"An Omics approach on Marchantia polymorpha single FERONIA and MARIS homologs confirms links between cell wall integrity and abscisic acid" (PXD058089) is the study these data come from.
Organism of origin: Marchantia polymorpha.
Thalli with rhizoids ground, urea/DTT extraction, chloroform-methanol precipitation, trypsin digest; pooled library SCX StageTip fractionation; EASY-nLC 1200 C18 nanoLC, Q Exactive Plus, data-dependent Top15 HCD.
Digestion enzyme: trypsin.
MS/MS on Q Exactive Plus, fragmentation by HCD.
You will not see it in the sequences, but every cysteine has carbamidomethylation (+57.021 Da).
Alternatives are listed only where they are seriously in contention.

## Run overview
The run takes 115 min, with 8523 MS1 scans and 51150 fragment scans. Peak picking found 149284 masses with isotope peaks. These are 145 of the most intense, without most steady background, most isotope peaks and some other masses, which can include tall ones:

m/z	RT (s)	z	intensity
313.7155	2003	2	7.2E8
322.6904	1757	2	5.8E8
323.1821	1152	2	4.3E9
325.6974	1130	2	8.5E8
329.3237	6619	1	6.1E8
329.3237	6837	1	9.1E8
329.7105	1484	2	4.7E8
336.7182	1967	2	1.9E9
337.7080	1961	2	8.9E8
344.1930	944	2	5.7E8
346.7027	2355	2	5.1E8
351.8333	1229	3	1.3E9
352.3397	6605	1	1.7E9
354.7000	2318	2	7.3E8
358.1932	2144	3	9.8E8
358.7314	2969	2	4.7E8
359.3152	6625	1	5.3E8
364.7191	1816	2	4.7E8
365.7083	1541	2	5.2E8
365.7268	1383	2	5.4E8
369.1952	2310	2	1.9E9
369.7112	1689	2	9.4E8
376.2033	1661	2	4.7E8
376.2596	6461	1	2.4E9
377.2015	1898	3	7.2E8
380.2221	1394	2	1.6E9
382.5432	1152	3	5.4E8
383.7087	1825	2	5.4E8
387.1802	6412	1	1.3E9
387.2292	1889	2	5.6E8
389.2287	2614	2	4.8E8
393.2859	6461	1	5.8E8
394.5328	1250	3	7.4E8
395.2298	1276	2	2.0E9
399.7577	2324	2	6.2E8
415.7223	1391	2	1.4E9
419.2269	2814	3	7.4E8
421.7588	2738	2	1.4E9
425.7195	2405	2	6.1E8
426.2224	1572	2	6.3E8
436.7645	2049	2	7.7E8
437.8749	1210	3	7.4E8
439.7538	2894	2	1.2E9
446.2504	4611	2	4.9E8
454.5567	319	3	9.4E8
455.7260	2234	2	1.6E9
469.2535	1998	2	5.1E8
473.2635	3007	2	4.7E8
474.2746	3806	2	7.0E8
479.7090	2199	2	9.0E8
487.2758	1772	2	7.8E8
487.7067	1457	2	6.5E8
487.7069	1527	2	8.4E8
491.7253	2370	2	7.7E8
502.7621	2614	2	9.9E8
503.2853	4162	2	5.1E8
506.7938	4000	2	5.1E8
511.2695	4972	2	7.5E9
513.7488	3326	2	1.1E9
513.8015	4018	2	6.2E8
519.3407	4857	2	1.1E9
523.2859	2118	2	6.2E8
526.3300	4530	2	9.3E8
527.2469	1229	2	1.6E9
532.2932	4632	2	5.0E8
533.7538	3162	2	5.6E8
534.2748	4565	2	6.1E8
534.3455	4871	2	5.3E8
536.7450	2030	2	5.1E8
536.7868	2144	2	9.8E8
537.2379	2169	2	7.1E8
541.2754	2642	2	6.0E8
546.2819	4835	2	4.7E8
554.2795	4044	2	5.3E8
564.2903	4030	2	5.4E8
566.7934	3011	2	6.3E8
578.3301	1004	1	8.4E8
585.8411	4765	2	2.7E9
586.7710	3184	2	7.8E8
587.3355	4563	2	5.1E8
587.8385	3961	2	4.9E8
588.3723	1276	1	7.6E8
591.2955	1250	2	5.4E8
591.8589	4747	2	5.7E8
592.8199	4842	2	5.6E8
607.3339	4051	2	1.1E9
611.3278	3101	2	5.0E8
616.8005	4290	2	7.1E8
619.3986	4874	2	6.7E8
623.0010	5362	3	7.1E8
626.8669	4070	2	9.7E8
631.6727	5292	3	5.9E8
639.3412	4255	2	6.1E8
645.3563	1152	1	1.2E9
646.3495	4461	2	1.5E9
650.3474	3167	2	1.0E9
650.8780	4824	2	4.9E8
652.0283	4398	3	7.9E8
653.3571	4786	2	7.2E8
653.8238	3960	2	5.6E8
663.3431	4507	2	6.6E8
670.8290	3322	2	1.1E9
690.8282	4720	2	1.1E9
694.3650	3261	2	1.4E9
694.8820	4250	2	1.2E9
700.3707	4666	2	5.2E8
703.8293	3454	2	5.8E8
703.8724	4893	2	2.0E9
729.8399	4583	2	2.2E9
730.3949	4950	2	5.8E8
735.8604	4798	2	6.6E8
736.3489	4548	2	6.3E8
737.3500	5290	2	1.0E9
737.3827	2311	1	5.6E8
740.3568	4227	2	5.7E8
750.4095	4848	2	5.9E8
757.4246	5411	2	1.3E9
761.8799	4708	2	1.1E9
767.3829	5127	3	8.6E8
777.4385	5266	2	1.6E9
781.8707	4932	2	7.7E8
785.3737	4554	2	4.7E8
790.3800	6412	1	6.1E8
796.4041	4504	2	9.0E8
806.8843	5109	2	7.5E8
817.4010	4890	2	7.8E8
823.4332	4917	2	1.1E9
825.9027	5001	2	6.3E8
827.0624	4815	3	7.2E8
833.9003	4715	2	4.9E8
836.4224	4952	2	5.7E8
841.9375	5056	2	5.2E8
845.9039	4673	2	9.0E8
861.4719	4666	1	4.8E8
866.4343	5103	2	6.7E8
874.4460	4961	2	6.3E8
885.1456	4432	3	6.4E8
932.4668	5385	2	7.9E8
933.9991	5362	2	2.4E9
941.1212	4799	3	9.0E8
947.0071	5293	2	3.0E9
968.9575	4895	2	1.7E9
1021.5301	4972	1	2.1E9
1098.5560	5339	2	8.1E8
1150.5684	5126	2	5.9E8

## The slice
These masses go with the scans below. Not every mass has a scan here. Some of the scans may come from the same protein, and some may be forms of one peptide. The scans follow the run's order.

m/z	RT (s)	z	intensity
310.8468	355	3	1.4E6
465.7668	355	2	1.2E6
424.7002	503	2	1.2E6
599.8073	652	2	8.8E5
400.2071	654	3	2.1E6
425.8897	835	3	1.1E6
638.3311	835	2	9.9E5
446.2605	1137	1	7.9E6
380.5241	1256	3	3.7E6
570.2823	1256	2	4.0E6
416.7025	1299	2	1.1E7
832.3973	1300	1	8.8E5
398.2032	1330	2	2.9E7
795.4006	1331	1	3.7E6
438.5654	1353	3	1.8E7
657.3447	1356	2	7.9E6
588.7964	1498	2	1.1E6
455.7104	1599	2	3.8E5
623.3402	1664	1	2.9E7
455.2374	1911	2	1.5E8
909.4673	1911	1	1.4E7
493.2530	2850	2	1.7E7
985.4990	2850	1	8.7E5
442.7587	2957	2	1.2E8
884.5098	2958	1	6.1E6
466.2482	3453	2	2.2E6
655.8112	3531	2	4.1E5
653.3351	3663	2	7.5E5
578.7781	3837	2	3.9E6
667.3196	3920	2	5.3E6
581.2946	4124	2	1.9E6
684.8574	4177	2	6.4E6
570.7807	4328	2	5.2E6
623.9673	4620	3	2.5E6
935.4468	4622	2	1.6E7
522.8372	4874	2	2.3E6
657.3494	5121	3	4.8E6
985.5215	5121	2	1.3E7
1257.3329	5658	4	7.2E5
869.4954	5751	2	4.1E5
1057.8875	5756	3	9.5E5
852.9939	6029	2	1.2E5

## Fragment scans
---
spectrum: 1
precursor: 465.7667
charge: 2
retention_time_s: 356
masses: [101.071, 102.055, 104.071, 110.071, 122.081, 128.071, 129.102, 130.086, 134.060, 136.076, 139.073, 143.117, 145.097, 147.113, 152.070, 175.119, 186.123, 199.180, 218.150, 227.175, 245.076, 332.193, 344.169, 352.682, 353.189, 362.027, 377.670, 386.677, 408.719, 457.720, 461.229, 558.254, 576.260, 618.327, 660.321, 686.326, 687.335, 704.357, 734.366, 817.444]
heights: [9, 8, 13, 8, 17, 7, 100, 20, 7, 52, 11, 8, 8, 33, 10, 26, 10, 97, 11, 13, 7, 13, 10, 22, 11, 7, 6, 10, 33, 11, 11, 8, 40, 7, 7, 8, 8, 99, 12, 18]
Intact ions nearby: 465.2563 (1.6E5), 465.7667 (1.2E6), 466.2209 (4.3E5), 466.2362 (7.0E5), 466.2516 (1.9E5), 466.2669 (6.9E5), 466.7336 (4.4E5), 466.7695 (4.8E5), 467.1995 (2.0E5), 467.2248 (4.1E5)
Call: LIKDEGQK
ID confidence: 98%
Also possible: none in contention
Source protein: Elongator complex protein 1 (AXG93_909s1120, A0A176VFX7)
Labelled peaks: y1-18 (129.10), y6 (704.36), a2 (199.18), y5 (576.26), y1 (147.11), y6^2 (352.68), y1-17 (130.09), y7 (817.44), b2 (227.18), y3 (332.19), y6-17^2 (344.17), Q immonium (101.07), y6-17 (687.34), E immonium (102.06), y5-18 (558.25), DE internal (245.08)

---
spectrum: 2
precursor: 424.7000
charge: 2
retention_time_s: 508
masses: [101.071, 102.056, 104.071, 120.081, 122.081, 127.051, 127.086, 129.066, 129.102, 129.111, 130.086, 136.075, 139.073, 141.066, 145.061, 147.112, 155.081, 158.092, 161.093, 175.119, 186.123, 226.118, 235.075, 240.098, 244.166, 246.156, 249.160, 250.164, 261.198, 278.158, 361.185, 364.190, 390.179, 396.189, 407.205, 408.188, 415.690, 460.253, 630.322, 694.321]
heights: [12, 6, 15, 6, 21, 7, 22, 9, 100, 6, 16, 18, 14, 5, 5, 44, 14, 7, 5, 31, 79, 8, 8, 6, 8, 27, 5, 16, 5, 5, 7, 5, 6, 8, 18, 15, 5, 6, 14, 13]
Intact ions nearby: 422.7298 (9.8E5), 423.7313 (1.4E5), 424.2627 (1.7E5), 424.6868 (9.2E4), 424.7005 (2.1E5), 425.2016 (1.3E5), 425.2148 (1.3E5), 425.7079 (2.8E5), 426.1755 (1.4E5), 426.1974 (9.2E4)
Call: GPSM[+15.9949]VDAR
ID confidence: 99%
Also possible: none in contention
Source protein: glucan endo-1,3-beta-D-glucosidase (AXG93_1112s1360, A0A176WAE4)
Labelled peaks: y1 (175.12), y2 (246.16), a2 (127.09), y6-64 (630.32), b2 (155.08), y6 (694.32), y7^2 (396.19), y3 (361.19), y1-17 (158.09), y4 (460.25), precursor-18^2 (415.69), y7-64^2 (364.19)

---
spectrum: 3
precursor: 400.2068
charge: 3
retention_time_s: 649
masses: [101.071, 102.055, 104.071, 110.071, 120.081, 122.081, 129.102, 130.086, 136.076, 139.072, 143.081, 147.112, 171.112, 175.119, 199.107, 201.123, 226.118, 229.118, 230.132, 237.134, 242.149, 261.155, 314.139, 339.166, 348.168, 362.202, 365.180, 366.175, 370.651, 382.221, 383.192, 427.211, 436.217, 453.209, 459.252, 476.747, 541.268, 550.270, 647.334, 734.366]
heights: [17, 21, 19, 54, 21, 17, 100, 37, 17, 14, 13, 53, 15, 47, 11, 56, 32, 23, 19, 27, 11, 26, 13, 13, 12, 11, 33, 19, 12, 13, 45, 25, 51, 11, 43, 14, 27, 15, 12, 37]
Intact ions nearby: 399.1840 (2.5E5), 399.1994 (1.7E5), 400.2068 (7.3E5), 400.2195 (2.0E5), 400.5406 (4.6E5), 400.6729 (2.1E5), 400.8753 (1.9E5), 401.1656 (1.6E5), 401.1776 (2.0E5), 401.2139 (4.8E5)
Call: VEVHSSTPTNK
ID confidence: 99%
Also possible: none in contention
Source protein: Elongator complex protein 1 (AXG93_909s1120, A0A176VFX7)
Labelled peaks: y1-18 (129.10), a2 (201.12), H immonium (110.07), y1 (147.11), y8^2 (436.22), y4 (459.25), y1-17 (130.09), y7 (734.37), y10-18^2 (541.27), VH internal (237.13), y2 (261.16), y8-18^2 (427.21), b2 (229.12), E immonium (102.06), y4^2 (230.13), EVH internal (366.18), TP-28 internal (171.11), y10^2 (550.27), y9-18^2 (476.75), EVH-18 internal (348.17), y6 (647.33), y3 (362.20), EVHS internal (453.21), TP internal (199.11)

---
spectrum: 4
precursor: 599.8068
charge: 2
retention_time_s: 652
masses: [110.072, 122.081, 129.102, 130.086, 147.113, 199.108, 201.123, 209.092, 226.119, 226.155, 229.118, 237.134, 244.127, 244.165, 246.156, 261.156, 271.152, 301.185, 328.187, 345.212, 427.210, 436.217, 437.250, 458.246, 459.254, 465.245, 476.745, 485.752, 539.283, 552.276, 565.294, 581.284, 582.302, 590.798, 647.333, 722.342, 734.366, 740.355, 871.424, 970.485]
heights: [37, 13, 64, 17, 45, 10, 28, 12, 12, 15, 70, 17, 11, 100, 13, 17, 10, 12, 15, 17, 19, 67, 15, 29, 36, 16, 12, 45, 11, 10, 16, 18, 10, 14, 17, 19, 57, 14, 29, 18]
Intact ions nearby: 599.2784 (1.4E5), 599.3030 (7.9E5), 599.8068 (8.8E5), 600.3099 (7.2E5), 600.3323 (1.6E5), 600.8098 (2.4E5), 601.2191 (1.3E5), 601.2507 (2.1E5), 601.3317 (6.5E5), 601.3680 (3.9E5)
Same neutral mass as scan 3, in a different charge state and at about the same time. Recurring here: scan 3's b2, y1, y2, y4, y6, y7 and y8^2.
Call: VEVHSSTPTNK
ID confidence: 99%
Also possible: none in contention
Source protein: Elongator complex protein 1 (AXG93_909s1120, A0A176VFX7)
Labelled peaks: b2 (229.12), y8^2 (436.22), y1-18 (129.10), y7 (734.37), y1 (147.11), y9^2 (485.75), H immonium (110.07), y4 (459.25), y8 (871.42), a2 (201.12), b7-18 (722.34), y8-18^2 (427.21), y9 (970.49), y6 (647.33), y1-17 (130.09), y2 (261.16), VH internal (237.13), b4 (465.25), b3 (328.19), a4 (437.25), precursor-18^2 (590.80), b7 (740.36), y9-18^2 (476.75), y2-17 (244.13), b5 (552.28), TP internal (199.11)

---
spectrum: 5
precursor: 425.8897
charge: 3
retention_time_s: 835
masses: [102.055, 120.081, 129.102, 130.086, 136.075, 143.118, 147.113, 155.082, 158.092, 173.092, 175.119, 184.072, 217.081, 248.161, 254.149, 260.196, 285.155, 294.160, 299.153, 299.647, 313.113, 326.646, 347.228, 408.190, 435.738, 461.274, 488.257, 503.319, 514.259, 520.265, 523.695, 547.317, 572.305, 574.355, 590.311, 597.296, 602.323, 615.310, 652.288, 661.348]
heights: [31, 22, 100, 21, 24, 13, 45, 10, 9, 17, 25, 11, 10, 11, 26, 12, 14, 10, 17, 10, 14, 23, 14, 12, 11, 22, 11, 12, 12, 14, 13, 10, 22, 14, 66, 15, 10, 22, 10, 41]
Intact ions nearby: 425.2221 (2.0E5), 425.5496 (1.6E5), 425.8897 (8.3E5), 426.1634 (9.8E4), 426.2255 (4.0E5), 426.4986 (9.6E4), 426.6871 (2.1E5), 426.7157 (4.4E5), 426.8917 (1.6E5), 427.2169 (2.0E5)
Call: VKGDNTAENSLK
ID confidence: 99%
Also possible: none in contention
Source protein: Elongator complex protein 1 (AXG93_909s1120, A0A176VFX7)
Labelled peaks: y1-18 (129.10), y5 (590.31), y1 (147.11), y6 (661.35), E immonium (102.06), b6 (615.31), y4 (461.27), y5-18 (572.31), y1-17 (130.09), TA internal (173.09), b6-18^2 (299.15), b6-18 (597.30), y3 (347.23), b5 (514.26), y2 (260.20), b6-17^2 (299.65), TA-18 internal (155.08)

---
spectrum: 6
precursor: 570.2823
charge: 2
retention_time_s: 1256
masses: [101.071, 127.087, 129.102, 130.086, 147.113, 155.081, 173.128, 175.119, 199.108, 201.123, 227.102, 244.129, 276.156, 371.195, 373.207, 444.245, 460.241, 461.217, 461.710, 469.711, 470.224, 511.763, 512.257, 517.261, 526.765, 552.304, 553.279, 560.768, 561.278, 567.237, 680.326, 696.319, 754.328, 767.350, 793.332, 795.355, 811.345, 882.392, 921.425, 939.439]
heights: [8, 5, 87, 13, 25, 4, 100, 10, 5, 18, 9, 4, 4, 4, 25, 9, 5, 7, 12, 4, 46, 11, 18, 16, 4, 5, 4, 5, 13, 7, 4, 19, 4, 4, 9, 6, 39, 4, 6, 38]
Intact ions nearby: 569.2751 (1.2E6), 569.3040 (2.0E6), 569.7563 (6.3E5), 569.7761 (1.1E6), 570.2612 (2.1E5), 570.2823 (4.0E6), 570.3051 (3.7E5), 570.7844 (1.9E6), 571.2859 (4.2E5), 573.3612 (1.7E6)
Call: TVATAVSSM[+15.9949]EK
ID confidence: 95%
Also possible: none in contention
Source protein: Uncharacterized protein (AXG93_3271s1390, A0A176VQR5)
Labelled peaks: a2 (173.13), y1-18 (129.10), y9^2 (470.22), y9 (939.44), b4 (373.21), y1 (147.11), y6 (696.32), b2 (201.12), precursor-18^2 (561.28), y1-17 (130.09), y9-17^2 (461.71), b5 (444.25), y9-18^2 (461.22), y9-18 (921.43), y2 (276.16), y7 (767.35), ATA internal (244.13)

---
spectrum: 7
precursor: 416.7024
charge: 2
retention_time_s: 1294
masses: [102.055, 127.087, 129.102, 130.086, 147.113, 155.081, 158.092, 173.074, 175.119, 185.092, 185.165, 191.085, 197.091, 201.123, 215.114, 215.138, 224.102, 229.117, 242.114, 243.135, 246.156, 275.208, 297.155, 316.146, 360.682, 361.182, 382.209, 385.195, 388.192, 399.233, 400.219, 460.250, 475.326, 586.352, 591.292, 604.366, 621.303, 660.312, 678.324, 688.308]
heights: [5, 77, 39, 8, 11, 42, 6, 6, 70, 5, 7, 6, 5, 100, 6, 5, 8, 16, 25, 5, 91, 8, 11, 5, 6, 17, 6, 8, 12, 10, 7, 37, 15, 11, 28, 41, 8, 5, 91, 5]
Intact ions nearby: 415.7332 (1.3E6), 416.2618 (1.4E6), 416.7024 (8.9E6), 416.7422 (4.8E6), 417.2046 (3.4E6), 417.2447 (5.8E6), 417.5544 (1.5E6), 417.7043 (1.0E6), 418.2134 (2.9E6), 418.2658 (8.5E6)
Against scan 2, this peptide measures about 16.00 Da lighter. The peaks in common include that scan's b2, y1, y2, y3 and y4. Shifted by that mass, divided by the ion's charge: that scan's y6 to 678.32, y7^2 to 388.19.
Call: GPSMVDAR
ID confidence: 99%
Also possible: none in contention
Source protein: glucan endo-1,3-beta-D-glucosidase (AXG93_1112s1360, A0A176WAE4)
Labelled peaks: y2 (246.16), y6 (678.32), a2 (127.09), y1 (175.12), b2 (155.08), y4 (460.25), y5 (591.29), b3 (242.11), y3 (361.18), y7^2 (388.19), b3-18 (224.10), y1-17 (158.09), y6-18 (660.31), PS internal (185.09)

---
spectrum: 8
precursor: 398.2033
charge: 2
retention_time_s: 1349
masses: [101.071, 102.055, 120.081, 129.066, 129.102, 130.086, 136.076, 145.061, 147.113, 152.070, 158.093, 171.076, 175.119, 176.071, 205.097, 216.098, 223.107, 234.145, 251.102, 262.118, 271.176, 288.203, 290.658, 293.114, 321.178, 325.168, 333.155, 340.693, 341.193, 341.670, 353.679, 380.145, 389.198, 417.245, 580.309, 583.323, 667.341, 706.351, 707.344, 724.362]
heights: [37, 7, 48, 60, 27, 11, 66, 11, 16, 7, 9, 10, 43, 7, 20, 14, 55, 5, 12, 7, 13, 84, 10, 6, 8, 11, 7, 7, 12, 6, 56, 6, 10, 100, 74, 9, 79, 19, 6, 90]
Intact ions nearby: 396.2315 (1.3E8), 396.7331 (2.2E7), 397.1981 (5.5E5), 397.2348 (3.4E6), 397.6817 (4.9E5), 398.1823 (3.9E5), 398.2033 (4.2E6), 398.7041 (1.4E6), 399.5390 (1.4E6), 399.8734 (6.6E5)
Call: AGSYEIR
ID confidence: 99%
Also possible: none in contention
Source protein: MHD domain-containing protein (AXG93_1712s1450, A0A176W0I6)
Labelled peaks: y3 (417.25), y6 (724.36), y2 (288.20), y5 (667.34), y4 (580.31), Y immonium (136.08), b2 (129.07), y6-18^2 (353.68), SY-28 internal (223.11), y1 (175.12), a2 (101.07), y6-18 (706.35), b3 (216.10), y2-17 (271.18), SY internal (251.10), y5-18^2 (325.17), GS internal (145.06), precursor-18^2 (389.20), y4^2 (290.66), y1-17 (158.09), E immonium (102.06), YE internal (293.11), SYE internal (380.15)

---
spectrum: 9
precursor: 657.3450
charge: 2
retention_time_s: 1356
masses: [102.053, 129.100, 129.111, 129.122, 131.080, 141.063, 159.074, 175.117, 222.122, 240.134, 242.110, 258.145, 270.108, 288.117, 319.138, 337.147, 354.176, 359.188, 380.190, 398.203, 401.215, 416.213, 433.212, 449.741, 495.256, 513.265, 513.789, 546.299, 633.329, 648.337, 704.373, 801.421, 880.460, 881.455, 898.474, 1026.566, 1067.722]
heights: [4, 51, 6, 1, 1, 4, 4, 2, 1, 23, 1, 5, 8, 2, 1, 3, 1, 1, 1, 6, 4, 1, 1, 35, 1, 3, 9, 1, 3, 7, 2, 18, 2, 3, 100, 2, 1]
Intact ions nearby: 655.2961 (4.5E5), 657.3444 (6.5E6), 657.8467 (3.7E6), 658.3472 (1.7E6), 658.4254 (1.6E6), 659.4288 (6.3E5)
Call: GTEKPPASLGSNR
ID confidence: 99%
Also possible: none in contention
Source protein: Guanosine nucleotide diphosphate dissociation inhibitor (AXG93_4620s1770, A0A176VYM0)
Labelled peaks: y9 (898.47), y9^2 (449.74), EK-18 internal (240.13), y8 (801.42), y10^2 (513.79), b3-18 (270.11), precursor-18^2 (648.34), b4-18 (398.20), EK internal (258.15), b2-18 (141.06), y8^2 (401.22), E immonium (102.05), b2 (159.07), b5 (513.27), y9-17 (881.46), y6 (633.33), y9-18 (880.46), y7 (704.37), b3 (288.12), y10 (1026.57), y1 (175.12), y5 (546.30), b5-18 (495.26), y4 (433.21), a2 (131.08), b4 (416.21)

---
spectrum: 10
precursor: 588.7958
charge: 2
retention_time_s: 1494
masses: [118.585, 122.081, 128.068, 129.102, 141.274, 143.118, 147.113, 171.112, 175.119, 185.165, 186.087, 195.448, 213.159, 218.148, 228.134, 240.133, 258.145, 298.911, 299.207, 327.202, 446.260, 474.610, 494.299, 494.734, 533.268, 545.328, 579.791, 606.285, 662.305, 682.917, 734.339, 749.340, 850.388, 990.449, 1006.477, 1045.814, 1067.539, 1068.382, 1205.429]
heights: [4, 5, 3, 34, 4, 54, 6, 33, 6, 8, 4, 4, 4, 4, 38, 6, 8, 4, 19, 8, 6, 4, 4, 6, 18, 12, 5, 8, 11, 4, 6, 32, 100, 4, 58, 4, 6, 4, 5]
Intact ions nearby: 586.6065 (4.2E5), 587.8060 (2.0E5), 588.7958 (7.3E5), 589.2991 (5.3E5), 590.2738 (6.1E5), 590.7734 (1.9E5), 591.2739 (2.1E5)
Call: AVGVTSEGETAR
ID confidence: 99%
Also possible: none in contention
Source protein: Guanosine nucleotide diphosphate dissociation inhibitor (AXG93_4620s1770, A0A176VYM0)
Labelled peaks: y8 (850.39), y10 (1006.48), a2 (143.12), b3 (228.13), b2 (171.11), y7 (749.34), a4 (299.21), y5 (533.27), y6 (662.31), b4 (327.20), GVT internal (258.15), y1 (175.12), y10-18^2 (494.73), GVT-18 internal (240.13), precursor-18^2 (579.79)

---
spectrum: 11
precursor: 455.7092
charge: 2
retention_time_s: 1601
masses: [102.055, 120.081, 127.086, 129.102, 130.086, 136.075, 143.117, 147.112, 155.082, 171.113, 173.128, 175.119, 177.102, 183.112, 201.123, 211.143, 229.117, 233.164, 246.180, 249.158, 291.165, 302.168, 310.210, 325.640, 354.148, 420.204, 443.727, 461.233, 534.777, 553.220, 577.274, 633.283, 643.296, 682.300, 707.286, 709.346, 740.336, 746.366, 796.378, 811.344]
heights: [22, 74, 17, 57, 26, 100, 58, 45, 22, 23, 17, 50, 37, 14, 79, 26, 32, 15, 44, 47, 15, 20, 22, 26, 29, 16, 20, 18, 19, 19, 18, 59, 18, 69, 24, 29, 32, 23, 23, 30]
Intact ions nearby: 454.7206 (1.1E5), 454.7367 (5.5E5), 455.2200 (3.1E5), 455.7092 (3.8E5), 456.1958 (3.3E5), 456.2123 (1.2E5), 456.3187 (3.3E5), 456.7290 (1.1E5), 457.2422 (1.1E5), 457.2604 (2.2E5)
Call: VEFDESGK
ID confidence: 99%
Also possible: none in contention
Source protein: Guanosine nucleotide diphosphate dissociation inhibitor (AXG93_4620s1770, A0A176VYM0)
Labelled peaks: a2 (201.12), F immonium (120.08), y6 (682.30), y1-18 (129.10), y1 (147.11), b2 (229.12), y7 (811.34), y1-17 (130.09), b6 (707.29), E immonium (102.06), y4 (420.20), y3 (291.17)

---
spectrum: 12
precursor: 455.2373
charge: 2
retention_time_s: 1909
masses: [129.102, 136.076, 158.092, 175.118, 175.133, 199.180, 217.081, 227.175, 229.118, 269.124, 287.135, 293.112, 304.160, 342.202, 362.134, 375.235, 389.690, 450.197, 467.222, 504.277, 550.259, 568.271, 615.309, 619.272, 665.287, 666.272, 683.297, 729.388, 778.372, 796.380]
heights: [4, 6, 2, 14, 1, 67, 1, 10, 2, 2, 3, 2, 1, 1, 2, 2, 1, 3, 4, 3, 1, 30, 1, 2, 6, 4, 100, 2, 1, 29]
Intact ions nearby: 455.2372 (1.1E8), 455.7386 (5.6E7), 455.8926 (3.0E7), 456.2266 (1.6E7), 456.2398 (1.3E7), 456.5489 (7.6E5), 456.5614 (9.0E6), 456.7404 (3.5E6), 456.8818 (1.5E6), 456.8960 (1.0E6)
Call: IIDTYER
ID confidence: 99%
Also possible: none in contention
Source protein: Guanosine nucleotide diphosphate dissociation inhibitor (AXG93_4620s1770, A0A176VYM0)
Labelled peaks: y5 (683.30), a2 (199.18), y4 (568.27), y6 (796.38), y1 (175.12), b2 (227.18), y5-18 (665.29), Y immonium (136.08), y3 (467.22), y5-17 (666.27), y2-17 (287.14), y3-17 (450.20), YE internal (293.11), y1-17 (158.09), ID internal (229.12), y2 (304.16), b3 (342.20), y6-18 (778.37), y6-18^2 (389.69), DT internal (217.08), y4-18 (550.26)

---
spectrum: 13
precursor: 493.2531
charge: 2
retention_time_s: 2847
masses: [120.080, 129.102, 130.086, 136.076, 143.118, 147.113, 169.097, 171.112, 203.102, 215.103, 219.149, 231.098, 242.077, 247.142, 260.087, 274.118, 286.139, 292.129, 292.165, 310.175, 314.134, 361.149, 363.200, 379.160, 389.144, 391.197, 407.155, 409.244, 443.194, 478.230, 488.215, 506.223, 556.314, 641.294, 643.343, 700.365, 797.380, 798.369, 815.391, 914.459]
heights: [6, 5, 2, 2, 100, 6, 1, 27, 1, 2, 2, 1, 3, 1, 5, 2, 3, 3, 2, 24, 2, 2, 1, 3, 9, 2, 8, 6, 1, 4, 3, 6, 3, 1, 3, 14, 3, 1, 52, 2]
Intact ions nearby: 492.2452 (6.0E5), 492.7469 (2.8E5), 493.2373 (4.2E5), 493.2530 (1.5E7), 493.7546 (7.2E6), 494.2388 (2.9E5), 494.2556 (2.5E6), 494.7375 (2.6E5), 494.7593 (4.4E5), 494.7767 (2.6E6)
Call: AVDGSFVYK
ID confidence: 99%
Also possible: none in contention
Source protein: Guanosine nucleotide diphosphate dissociation inhibitor (AXG93_4620s1770, A0A176VYM0)
Labelled peaks: a2 (143.12), y7 (815.39), b2 (171.11), y2 (310.18), y6 (700.37), DGSF internal (407.16), y3 (409.24), y1 (147.11), F immonium (120.08), DGS internal (260.09), y1-18 (129.10), b3 (286.14), y4 (556.31), GSF internal (292.13), y7-18 (797.38), DGS-18 internal (242.08), y5 (643.34), y1-17 (130.09), VD internal (215.10), y8 (914.46), GSFV internal (391.20), GSF-18 internal (274.12), y2-18 (292.17), Y immonium (136.08), FV-28 internal (219.15), FV internal (247.14), y7-17 (798.37)

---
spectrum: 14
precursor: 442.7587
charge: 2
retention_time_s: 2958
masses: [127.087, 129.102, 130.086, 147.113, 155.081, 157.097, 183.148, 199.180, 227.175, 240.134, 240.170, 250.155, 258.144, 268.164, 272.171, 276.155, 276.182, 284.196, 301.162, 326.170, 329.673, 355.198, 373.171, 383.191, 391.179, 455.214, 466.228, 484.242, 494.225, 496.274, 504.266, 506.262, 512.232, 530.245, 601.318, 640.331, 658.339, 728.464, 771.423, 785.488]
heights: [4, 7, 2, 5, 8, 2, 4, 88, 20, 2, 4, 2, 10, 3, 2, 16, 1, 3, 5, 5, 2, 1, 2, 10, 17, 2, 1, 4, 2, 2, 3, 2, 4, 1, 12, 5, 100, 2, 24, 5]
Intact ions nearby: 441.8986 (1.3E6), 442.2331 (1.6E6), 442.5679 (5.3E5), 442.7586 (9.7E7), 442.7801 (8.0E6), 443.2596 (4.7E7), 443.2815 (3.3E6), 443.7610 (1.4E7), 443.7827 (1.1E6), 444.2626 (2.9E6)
Call: LLGPIDEK
ID confidence: 99%
Also possible: none in contention
Source protein: Guanosine nucleotide diphosphate dissociation inhibitor (AXG93_4620s1770, A0A176VYM0)
Labelled peaks: y6 (658.34), a2 (199.18), y7 (771.42), b2 (227.18), y3 (391.18), y2 (276.16), y5 (601.32), y2-18 (258.14), GPID internal (383.19), GP internal (155.08), y1-18 (129.10), y5^2 (301.16), y1 (147.11), PID internal (326.17), y6-18 (640.33), GP-28 internal (127.09), LGP internal (268.16), y4 (504.27), b3 (284.20), y6^2 (329.67), y3-18 (373.17), y1-17 (130.09), PIDE internal (455.21)

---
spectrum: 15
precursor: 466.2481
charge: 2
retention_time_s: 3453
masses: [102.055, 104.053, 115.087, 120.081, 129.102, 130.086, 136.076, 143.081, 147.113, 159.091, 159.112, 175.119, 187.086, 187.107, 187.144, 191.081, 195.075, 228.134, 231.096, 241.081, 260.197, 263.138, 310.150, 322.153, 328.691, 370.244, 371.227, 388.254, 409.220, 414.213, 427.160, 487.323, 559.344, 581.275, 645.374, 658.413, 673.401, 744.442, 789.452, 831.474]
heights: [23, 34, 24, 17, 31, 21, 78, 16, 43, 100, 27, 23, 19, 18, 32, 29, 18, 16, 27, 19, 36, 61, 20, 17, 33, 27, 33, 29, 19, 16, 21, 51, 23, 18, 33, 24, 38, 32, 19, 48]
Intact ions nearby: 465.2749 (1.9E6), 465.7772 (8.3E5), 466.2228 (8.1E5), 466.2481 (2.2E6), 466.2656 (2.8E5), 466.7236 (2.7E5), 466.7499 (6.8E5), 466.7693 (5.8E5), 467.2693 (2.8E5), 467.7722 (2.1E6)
Call: EEWVQLK
ID confidence: 95%
Also possible: none in contention
Source protein: Elongator complex protein 1 (AXG93_909s1120, A0A176VFX7)
Labelled peaks: W immonium (159.09), y4 (487.32), y1 (147.11), y5 (673.40), y2 (260.20), y5-17^2 (328.69), y3-17 (371.23), y1-18 (129.10), y3 (388.25), y3-18 (370.24), a2 (231.10), a1 (102.06), y1-17 (130.09), b3-18 (427.16), b2-18 (241.08), WVQ internal (414.21)

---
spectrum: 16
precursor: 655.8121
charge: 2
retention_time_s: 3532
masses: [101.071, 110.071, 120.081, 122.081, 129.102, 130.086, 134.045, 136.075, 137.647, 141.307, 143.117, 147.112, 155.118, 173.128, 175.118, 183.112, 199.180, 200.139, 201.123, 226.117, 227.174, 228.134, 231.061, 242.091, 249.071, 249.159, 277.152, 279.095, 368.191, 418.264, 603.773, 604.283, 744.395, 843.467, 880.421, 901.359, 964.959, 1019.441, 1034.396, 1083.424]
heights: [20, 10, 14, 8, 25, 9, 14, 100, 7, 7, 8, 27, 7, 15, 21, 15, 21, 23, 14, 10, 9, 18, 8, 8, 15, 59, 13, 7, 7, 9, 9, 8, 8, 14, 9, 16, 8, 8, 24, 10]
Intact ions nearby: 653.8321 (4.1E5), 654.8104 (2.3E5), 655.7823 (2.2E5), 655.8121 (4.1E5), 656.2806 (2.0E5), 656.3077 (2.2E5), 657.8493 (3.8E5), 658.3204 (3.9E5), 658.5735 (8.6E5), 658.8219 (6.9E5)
Call: unknown

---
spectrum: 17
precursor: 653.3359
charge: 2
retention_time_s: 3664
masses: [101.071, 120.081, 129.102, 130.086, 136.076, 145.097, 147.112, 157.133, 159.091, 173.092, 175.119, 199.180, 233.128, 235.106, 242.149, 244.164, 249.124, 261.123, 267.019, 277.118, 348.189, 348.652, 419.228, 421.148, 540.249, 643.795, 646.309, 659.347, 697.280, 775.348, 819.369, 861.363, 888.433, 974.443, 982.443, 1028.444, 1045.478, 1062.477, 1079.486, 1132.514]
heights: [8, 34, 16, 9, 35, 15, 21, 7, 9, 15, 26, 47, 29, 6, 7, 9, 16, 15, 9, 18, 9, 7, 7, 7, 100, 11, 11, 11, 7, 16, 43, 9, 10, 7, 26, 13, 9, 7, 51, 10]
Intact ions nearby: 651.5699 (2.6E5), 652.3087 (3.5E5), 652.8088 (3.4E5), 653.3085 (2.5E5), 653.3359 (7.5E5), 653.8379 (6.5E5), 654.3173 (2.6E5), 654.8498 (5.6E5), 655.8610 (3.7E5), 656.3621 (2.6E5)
Call: LIPYCQNLER
ID confidence: 99%
Also possible: none in contention
Source protein: F-box domain-containing protein (AXG93_4666s1130, A0A176W3Q1)
Labelled peaks: y8^2 (540.25), y8 (1079.49), a2 (199.18), y6 (819.37), Y immonium (136.08), PY-28 internal (233.13), y7 (982.44), y1 (175.12), PY internal (261.12), y5 (659.35), Q immonium (101.07), y8-17 (1062.48)

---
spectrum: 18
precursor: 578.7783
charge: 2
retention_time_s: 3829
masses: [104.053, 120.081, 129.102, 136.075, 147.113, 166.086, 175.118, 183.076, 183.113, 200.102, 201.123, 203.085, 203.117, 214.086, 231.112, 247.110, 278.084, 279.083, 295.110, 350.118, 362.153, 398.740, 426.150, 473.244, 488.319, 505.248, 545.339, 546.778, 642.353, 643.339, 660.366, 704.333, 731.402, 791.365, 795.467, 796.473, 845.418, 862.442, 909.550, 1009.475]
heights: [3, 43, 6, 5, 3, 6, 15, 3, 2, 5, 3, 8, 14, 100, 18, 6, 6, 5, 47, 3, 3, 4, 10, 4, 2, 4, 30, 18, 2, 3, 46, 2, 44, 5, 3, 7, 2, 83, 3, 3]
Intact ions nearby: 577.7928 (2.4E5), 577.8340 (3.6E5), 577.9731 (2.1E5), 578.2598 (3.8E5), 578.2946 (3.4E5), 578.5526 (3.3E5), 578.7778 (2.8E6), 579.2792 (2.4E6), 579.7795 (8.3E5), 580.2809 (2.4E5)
Call: FM[+15.9949]MAN[+0.9840]GTLVR
ID confidence: 99%
Also possible: none in contention
Source protein: Guanosine nucleotide diphosphate dissociation inhibitor (AXG93_4620s1770, A0A176VYM0)
Labelled peaks: y8 (862.44), b2 (295.11), y6 (660.37), y7 (731.40), F immonium (120.08), y5 (545.34), precursor-64^2 (546.78), b2-64 (231.11), y1 (175.12), b3 (426.15), MA internal (203.09), M[+15.9949]M internal (279.08), y9-64^2 (473.24), y9^2 (505.25), b3-64 (362.15), M immonium (104.05), y6-17 (643.34), M[+15.9949]MA internal (350.12), y9 (1009.48), y8-17 (845.42), y4 (488.32), y6-18 (642.35)

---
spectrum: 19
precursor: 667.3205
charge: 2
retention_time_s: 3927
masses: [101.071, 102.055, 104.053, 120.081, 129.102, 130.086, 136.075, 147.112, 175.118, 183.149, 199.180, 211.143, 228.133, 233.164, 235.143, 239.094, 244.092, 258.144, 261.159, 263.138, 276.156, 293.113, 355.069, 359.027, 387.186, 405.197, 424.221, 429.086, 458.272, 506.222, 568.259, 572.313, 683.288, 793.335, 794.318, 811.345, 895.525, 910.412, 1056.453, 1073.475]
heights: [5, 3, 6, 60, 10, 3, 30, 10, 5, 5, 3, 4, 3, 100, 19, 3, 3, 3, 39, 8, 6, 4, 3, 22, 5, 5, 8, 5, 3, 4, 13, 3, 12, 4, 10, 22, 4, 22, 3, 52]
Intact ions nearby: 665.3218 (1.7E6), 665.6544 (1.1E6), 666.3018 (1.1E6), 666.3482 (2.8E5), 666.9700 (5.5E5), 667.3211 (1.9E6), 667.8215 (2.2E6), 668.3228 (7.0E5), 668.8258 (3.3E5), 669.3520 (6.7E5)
Call: FIYVQDYEEK
ID confidence: 99%
Also possible: none in contention
Source protein: Guanosine nucleotide diphosphate dissociation inhibitor (AXG93_4620s1770, A0A176VYM0)
Labelled peaks: a2 (233.16), F immonium (120.08), y8 (1073.48), b2 (261.16), Y immonium (136.08), y6 (811.35), y7 (910.41), YV-28 internal (235.14), y4 (568.26), y5 (683.29), y6-17 (794.32), y1 (147.11), y1-18 (129.10), b3 (424.22), YV internal (263.14), y2 (276.16), y3-18 (387.19), Q immonium (101.07), y3 (405.20), YVQD internal (506.22), y6-18 (793.34), YE internal (293.11), y2-18 (258.14), y1-17 (130.09), VQ internal (228.13), E immonium (102.06), y8-17 (1056.45), QD internal (244.09)

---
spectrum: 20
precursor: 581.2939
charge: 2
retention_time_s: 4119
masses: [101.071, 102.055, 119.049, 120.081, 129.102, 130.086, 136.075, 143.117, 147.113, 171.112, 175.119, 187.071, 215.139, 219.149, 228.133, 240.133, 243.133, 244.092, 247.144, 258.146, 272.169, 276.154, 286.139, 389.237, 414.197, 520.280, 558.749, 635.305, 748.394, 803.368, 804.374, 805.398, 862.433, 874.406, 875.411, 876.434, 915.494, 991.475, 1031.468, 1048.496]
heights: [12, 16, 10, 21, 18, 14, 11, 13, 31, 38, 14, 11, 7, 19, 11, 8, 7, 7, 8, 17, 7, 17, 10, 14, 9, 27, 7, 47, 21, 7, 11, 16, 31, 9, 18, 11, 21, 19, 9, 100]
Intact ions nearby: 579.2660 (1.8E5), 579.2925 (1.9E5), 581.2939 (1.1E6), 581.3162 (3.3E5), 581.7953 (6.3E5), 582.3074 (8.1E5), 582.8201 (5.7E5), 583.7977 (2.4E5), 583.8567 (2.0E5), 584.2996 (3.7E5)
Call: IGENLDMLEK
ID confidence: 99%
Also possible: none in contention
Source protein: Uncharacterized protein (AXG93_3271s1390, A0A176VQR5)
Labelled peaks: y9 (1048.50), y5 (635.31), b2 (171.11), y1 (147.11), y7 (862.43), y4 (520.28), y6 (748.39), y8 (991.48), y1-18 (129.10), y2 (276.15), y2-18 (258.15), E immonium (102.06), y3 (389.24), y1-17 (130.09), a2 (143.12), GE internal (187.07), NL internal (228.13), b4 (414.20), y9-17 (1031.47), LE-28 internal (215.14), LE internal (243.13), EN internal (244.09)

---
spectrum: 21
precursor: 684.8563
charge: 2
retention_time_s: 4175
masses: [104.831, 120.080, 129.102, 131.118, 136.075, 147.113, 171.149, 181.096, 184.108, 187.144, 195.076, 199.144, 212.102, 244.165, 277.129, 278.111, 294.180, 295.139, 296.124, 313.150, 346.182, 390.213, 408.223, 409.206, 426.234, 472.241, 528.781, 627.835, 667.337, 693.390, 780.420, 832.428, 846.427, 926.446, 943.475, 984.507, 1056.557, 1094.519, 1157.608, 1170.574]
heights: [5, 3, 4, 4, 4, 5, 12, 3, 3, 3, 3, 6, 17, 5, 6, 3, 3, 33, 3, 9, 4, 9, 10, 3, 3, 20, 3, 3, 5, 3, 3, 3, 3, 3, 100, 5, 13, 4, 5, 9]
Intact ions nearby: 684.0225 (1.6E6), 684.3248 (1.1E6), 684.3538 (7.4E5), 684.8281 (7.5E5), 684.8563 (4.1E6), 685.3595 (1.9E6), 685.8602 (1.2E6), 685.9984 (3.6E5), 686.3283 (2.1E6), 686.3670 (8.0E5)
Call: NPTLPCLQVGNR
ID confidence: 90%
Also possible: none in contention
Source protein: Uncharacterized protein (Mp_1g18110, A0AAF6ARF9)
Labelled peaks: y8 (943.48), b3-18 (295.14), y8^2 (472.24), b2 (212.10), y9 (1056.56), b4-18 (408.22), b3 (313.15), y10 (1157.61), y3 (346.18), b2-17 (195.08), y11^2 (627.84), b3-17 (296.12), b4-17 (409.21), y7 (846.43), a2 (184.11), b4 (426.23), y9^2 (528.78), y8-17 (926.45)

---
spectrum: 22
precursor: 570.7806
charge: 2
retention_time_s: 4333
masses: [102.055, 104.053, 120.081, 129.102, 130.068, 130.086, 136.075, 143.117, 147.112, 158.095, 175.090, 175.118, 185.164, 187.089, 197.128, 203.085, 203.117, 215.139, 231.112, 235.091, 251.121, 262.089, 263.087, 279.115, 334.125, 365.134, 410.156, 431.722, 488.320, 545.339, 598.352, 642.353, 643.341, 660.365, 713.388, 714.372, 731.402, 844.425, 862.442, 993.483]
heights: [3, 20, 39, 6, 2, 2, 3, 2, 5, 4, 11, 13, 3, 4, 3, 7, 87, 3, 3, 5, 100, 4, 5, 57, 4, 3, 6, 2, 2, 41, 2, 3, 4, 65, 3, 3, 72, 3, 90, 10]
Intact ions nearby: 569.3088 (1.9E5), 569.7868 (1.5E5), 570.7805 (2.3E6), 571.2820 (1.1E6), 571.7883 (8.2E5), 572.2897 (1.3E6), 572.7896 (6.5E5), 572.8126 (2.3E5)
Compared with scan 18, the neutral mass is about 16.00 Da lighter. Recurring here: scan 18's y1, y4, y5, y6, y7 and y8. Moved by the same mass: that scan's b2 to 279.12, b3 to 410.16, y9 to 993.48.
Call: FMMAN[+0.9840]GTLVR
ID confidence: 99%
Also possible: none in contention
Source protein: Guanosine nucleotide diphosphate dissociation inhibitor (AXG93_4620s1770, A0A176VYM0)
Labelled peaks: a2 (251.12), y8 (862.44), y7 (731.40), y6 (660.37), b2 (279.12), y5 (545.34), F immonium (120.08), M immonium (104.05), y1 (175.12), MA-28 internal (175.09), y9 (993.48), MA internal (203.09), b3 (410.16), MM-28 internal (235.09), MM internal (263.09), y6-17 (643.34), MMA internal (334.13), y6-18 (642.35), TL internal (215.14), y7-18 (713.39), y8-18 (844.43), TL-18 internal (197.13), y7-17 (714.37), y4 (488.32), y8^2 (431.72)

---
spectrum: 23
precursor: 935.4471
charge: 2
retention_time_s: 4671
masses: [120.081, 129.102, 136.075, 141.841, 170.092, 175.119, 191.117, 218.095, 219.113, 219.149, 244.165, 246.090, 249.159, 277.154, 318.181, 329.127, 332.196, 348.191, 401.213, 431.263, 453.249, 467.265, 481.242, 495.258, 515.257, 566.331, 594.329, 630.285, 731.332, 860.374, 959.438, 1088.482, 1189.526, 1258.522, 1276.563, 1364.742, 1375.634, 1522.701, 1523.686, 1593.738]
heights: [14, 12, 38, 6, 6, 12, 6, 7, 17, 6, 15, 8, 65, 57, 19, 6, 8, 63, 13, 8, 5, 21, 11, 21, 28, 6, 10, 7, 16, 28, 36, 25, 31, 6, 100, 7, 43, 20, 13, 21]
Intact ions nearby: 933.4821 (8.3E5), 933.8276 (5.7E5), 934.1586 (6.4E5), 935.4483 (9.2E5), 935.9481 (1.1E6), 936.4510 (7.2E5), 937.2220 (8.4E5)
Call: YIAFVSTEVETDNPER
ID confidence: 99%
Also possible: none in contention
Source protein: Guanosine nucleotide diphosphate dissociation inhibitor (AXG93_4620s1770, A0A176VYM0)
Labelled peaks: y11 (1276.56), a2 (249.16), b3 (348.19), b2 (277.15), y12 (1375.63), Y immonium (136.08), y8 (959.44), y10 (1189.53), y4 (515.26), y7 (860.37), y9 (1088.48), y14 (1593.74), a4 (467.27), b4 (495.26), y13 (1522.70), AFV internal (318.18), AF internal (219.11), y6 (731.33), F immonium (120.08), y3 (401.21), y1 (175.12), b5 (594.33), IAF internal (332.20), IAFV internal (431.26), y5 (630.29), AF-28 internal (191.12), a5 (566.33)

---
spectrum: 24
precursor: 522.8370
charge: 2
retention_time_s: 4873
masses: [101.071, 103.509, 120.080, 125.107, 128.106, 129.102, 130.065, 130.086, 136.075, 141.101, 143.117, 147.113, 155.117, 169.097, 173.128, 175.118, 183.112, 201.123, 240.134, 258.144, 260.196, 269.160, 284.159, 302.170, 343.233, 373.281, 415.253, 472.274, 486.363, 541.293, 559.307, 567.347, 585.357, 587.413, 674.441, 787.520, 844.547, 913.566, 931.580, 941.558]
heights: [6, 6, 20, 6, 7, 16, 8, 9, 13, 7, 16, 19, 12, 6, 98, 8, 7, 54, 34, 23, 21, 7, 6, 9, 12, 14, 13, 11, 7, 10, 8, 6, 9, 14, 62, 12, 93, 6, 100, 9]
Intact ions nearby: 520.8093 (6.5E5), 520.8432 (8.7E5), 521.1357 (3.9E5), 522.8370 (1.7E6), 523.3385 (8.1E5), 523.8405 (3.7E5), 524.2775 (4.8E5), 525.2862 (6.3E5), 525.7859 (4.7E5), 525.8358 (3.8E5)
Call: LSGLSTLILK
ID confidence: 99%
Also possible: none in contention
Source protein: Leucine-rich repeat-containing N-terminal plant-type domain-containing protein (AXG93_4476s1000, A0A176W419)
Labelled peaks: y9 (931.58), a2 (173.13), y8 (844.55), y6 (674.44), b2 (201.12), b3-18 (240.13), b3 (258.14), y2 (260.20), y1 (147.11), y1-18 (129.10), y3 (373.28), y5 (587.41), LSTL internal (415.25), y7 (787.52), b6-18 (541.29), y1-17 (130.09), LST internal (302.17), b6 (559.31), y4 (486.36), b2-18 (183.11), y9-18 (913.57), LST-18 internal (284.16)

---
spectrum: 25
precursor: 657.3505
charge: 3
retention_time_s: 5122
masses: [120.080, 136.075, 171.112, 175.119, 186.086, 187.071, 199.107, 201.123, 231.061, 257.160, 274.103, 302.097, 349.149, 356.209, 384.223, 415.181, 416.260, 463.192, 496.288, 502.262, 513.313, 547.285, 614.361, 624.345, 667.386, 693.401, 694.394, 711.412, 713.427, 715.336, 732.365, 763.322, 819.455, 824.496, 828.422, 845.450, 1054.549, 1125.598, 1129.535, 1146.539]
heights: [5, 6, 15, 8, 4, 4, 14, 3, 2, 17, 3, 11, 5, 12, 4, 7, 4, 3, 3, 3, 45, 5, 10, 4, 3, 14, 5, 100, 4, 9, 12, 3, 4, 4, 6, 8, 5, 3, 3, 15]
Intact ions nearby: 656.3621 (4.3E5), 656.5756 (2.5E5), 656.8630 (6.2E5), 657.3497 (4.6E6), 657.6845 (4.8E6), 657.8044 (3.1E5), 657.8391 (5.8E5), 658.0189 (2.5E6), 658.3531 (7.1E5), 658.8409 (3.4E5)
Call: IGVNYGQIADDLPTPAAVR
ID confidence: 99%
Also possible: none in contention
Source protein: glucan endo-1,3-beta-D-glucosidase (AXG93_1112s1360, A0A176WAE4)
Labelled peaks: y7 (711.41), y5 (513.31), y5^2 (257.16), b2 (171.11), b11 (1146.54), PT internal (199.11), y7-18 (693.40), b7 (732.37), y7^2 (356.21), ADD internal (302.10), y6 (614.36), b7-17 (715.34), b8 (845.45), y1 (175.12), IADD internal (415.18), Y immonium (136.08), b8-17 (828.42), YGQ internal (349.15), b5 (547.29), y10 (1054.55), y8 (824.50), AD internal (187.07), y4 (416.26), GQ internal (186.09), b4 (384.22), NYGQ internal (463.19), y5-17 (496.29), DD internal (231.06)

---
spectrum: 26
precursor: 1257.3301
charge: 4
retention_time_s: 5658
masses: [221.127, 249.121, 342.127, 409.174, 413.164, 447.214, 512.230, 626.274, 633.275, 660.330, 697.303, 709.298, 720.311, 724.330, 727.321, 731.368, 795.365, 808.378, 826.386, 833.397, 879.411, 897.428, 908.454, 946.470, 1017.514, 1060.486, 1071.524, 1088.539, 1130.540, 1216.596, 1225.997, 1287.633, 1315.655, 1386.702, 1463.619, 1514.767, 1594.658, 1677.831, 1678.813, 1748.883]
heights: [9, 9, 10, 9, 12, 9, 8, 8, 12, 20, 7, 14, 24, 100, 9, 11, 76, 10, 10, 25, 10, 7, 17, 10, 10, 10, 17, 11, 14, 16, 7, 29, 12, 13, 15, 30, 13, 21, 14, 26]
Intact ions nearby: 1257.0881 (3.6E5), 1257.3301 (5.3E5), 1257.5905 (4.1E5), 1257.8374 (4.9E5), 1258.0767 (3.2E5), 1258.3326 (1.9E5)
Call: no peptide assigned

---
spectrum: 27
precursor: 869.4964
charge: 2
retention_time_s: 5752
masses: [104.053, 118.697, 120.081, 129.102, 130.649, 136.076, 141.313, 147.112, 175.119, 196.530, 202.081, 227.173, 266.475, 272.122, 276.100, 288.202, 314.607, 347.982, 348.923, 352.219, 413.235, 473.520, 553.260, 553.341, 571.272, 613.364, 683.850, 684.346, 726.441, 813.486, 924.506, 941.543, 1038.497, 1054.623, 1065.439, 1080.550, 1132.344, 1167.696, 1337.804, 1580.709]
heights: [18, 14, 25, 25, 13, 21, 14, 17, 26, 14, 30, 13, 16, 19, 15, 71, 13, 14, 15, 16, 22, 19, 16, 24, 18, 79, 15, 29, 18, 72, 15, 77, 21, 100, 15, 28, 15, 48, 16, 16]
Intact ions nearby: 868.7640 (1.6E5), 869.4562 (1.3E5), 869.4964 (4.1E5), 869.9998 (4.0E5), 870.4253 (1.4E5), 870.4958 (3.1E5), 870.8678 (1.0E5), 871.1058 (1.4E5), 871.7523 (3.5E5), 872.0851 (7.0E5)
Call: GVDEGLLLQSLPLDLR
ID confidence: 90%
Also possible: none in contention
Source protein: Cyclic nucleotide-binding domain-containing protein (Mp_6g01920, A0AAF6BMK5)
Labelled peaks: y9 (1054.62), y5 (613.36), y8 (941.54), y7 (813.49), y2 (288.20), y10 (1167.70), b7 (684.35), y1 (175.12), a2 (129.10), EGLL internal (413.24), b3 (272.12), y6 (726.44), b6 (571.27), y12 (1337.80), b6-18 (553.26), y8-17 (924.51), LL internal (227.17)

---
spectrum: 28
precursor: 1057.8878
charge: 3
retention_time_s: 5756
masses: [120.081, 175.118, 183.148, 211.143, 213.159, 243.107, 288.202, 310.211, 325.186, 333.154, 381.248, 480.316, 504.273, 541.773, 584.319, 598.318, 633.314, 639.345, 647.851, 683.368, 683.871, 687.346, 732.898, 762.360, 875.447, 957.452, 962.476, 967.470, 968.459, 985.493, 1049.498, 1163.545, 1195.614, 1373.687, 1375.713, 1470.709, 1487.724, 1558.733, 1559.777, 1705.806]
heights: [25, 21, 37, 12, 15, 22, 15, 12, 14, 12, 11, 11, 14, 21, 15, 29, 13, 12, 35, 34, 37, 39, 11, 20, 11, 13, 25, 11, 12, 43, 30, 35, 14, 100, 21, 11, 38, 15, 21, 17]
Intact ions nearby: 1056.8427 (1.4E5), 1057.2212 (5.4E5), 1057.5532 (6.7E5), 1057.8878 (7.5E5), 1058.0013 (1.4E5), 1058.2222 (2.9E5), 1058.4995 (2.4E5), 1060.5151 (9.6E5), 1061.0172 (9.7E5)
Call: LVNQTTAEQPIVAVFANPLNSSLEESEIR as its M+2 isotope
ID confidence: 99%
Also possible: none in contention
Source protein: Elongator complex protein 1 (AXG93_909s1120, A0A176VFX7)
Labelled peaks: y12 (1373.69), b9 (985.49), y12^2 (687.35), y13 (1487.72), PI-28 internal (183.15), y10 (1163.55), y9 (1049.50), y8 (962.48), F immonium (120.08), NQ internal (243.11), y1 (175.12), y6 (762.36), y15 (1705.81), b2 (213.16), y2 (288.20), y4 (504.27), NPL internal (325.19), b11 (1195.61), y5 (633.31), PI internal (211.14), FAN internal (333.15), b6-18 (639.35), b9-17 (968.46), PIV internal (310.21), y7 (875.45), b9-18 (967.47), y13-17 (1470.71), PIVAV internal (480.32), PIVA internal (381.25)

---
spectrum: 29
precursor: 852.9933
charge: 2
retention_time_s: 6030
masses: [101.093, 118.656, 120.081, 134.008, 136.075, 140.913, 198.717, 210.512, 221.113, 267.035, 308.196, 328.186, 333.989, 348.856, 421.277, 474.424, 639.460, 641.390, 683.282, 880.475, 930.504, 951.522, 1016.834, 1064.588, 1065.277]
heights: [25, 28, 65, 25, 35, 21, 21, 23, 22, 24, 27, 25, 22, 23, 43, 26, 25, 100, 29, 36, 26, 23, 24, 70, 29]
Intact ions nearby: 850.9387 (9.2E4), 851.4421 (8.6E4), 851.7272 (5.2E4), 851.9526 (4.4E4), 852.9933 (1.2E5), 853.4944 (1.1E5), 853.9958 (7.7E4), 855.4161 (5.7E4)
Call: not identified

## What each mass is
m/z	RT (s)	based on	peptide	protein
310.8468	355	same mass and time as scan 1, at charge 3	LIKDEGQK	Elongator complex protein 1 (A0A176VFX7)
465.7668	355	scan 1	LIKDEGQK	Elongator complex protein 1 (A0A176VFX7)
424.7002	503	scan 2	GPSM[+15.9949]VDAR	glucan endo-1,3-beta-D-glucosidase (A0A176WAE4)
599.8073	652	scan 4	VEVHSSTPTNK	Elongator complex protein 1 (A0A176VFX7)
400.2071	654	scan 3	VEVHSSTPTNK	Elongator complex protein 1 (A0A176VFX7)
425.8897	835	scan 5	VKGDNTAENSLK	Elongator complex protein 1 (A0A176VFX7)
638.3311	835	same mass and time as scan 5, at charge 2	VKGDNTAENSLK	Elongator complex protein 1 (A0A176VFX7)
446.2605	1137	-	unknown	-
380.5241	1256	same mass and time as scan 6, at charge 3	TVATAVSSM[+15.9949]EK	Uncharacterized protein (A0A176VQR5)
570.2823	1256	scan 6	TVATAVSSM[+15.9949]EK	Uncharacterized protein (A0A176VQR5)
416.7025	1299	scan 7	GPSMVDAR	glucan endo-1,3-beta-D-glucosidase (A0A176WAE4)
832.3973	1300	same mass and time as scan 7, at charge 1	GPSMVDAR	glucan endo-1,3-beta-D-glucosidase (A0A176WAE4)
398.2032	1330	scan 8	AGSYEIR	MHD domain-containing protein (A0A176W0I6)
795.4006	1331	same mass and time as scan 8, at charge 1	AGSYEIR	MHD domain-containing protein (A0A176W0I6)
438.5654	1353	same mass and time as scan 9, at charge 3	GTEKPPASLGSNR	Guanosine nucleotide diphosphate dissociation inhibitor (A0A176VYM0)
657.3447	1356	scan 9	GTEKPPASLGSNR	Guanosine nucleotide diphosphate dissociation inhibitor (A0A176VYM0)
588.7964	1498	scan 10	AVGVTSEGETAR	Guanosine nucleotide diphosphate dissociation inhibitor (A0A176VYM0)
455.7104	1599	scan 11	VEFDESGK	Guanosine nucleotide diphosphate dissociation inhibitor (A0A176VYM0)
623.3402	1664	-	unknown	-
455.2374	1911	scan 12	IIDTYER	Guanosine nucleotide diphosphate dissociation inhibitor (A0A176VYM0)
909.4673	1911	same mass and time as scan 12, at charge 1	IIDTYER	Guanosine nucleotide diphosphate dissociation inhibitor (A0A176VYM0)
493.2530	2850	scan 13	AVDGSFVYK	Guanosine nucleotide diphosphate dissociation inhibitor (A0A176VYM0)
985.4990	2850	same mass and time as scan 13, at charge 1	AVDGSFVYK	Guanosine nucleotide diphosphate dissociation inhibitor (A0A176VYM0)
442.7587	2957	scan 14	LLGPIDEK	Guanosine nucleotide diphosphate dissociation inhibitor (A0A176VYM0)
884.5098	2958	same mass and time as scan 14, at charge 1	LLGPIDEK	Guanosine nucleotide diphosphate dissociation inhibitor (A0A176VYM0)
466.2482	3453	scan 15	EEWVQLK	Elongator complex protein 1 (A0A176VFX7)
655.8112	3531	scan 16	unknown	-
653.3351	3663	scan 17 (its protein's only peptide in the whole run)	LIPYCQNLER	F-box domain-containing protein (A0A176W3Q1) (rests on one peptide)
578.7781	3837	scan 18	FM[+15.9949]MAN[+0.9840]GTLVR	Guanosine nucleotide diphosphate dissociation inhibitor (A0A176VYM0)
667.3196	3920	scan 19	FIYVQDYEEK	Guanosine nucleotide diphosphate dissociation inhibitor (A0A176VYM0)
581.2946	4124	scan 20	IGENLDMLEK	Uncharacterized protein (A0A176VQR5)
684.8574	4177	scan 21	NPTLPCLQVGNR	Uncharacterized protein (A0AAF6ARF9)
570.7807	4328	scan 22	FMMAN[+0.9840]GTLVR	Guanosine nucleotide diphosphate dissociation inhibitor (A0A176VYM0)
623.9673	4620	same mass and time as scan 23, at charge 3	YIAFVSTEVETDNPER	Guanosine nucleotide diphosphate dissociation inhibitor (A0A176VYM0)
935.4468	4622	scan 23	YIAFVSTEVETDNPER	Guanosine nucleotide diphosphate dissociation inhibitor (A0A176VYM0)
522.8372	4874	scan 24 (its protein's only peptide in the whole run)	LSGLSTLILK	Leucine-rich repeat-containing N-terminal plant-type domain-containing protein (A0A176W419) (rests on one peptide)
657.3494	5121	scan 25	IGVNYGQIADDLPTPAAVR	glucan endo-1,3-beta-D-glucosidase (A0A176WAE4)
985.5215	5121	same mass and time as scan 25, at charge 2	IGVNYGQIADDLPTPAAVR	glucan endo-1,3-beta-D-glucosidase (A0A176WAE4)
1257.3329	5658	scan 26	unknown	-
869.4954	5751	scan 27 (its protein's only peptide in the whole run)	GVDEGLLLQSLPLDLR	Cyclic nucleotide-binding domain-containing protein (A0AAF6BMK5) (rests on one peptide)
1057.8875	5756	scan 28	LVNQTTAEQPIVAVFANPLNSSLEESEIR as its M+2 isotope	Elongator complex protein 1 (A0A176VFX7)
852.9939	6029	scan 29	unknown	-

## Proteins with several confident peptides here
- Scans 1, 3, 4, 5, 15 and 28: 5 peptides of Elongator complex protein 1 (AXG93_909s1120, A0A176VFX7). These scans cover residues 9-15, 531-559, 708-719, 862-872 and 1046-1053 of its 1577 residues.
- Scans 2, 7 and 25: 2 peptides of glucan endo-1,3-beta-D-glucosidase (AXG93_1112s1360, A0A176WAE4). These scans cover residues 26-44 and 276-283 of its 351 residues.
- Scans 6 and 20: 2 peptides of Uncharacterized protein (AXG93_3271s1390, A0A176VQR5). These scans cover residues 22-42 of its 241 residues.
- Scans 9, 10, 11, 12, 13, 14, 18, 19, 22 and 23: 9 peptides of Guanosine nucleotide diphosphate dissociation inhibitor (AXG93_4620s1770, A0A176VYM0). These scans cover residues 57-69, 79-88, 103-111, 143-152, 258-277, 350-365 and 373-387 of its 444 residues.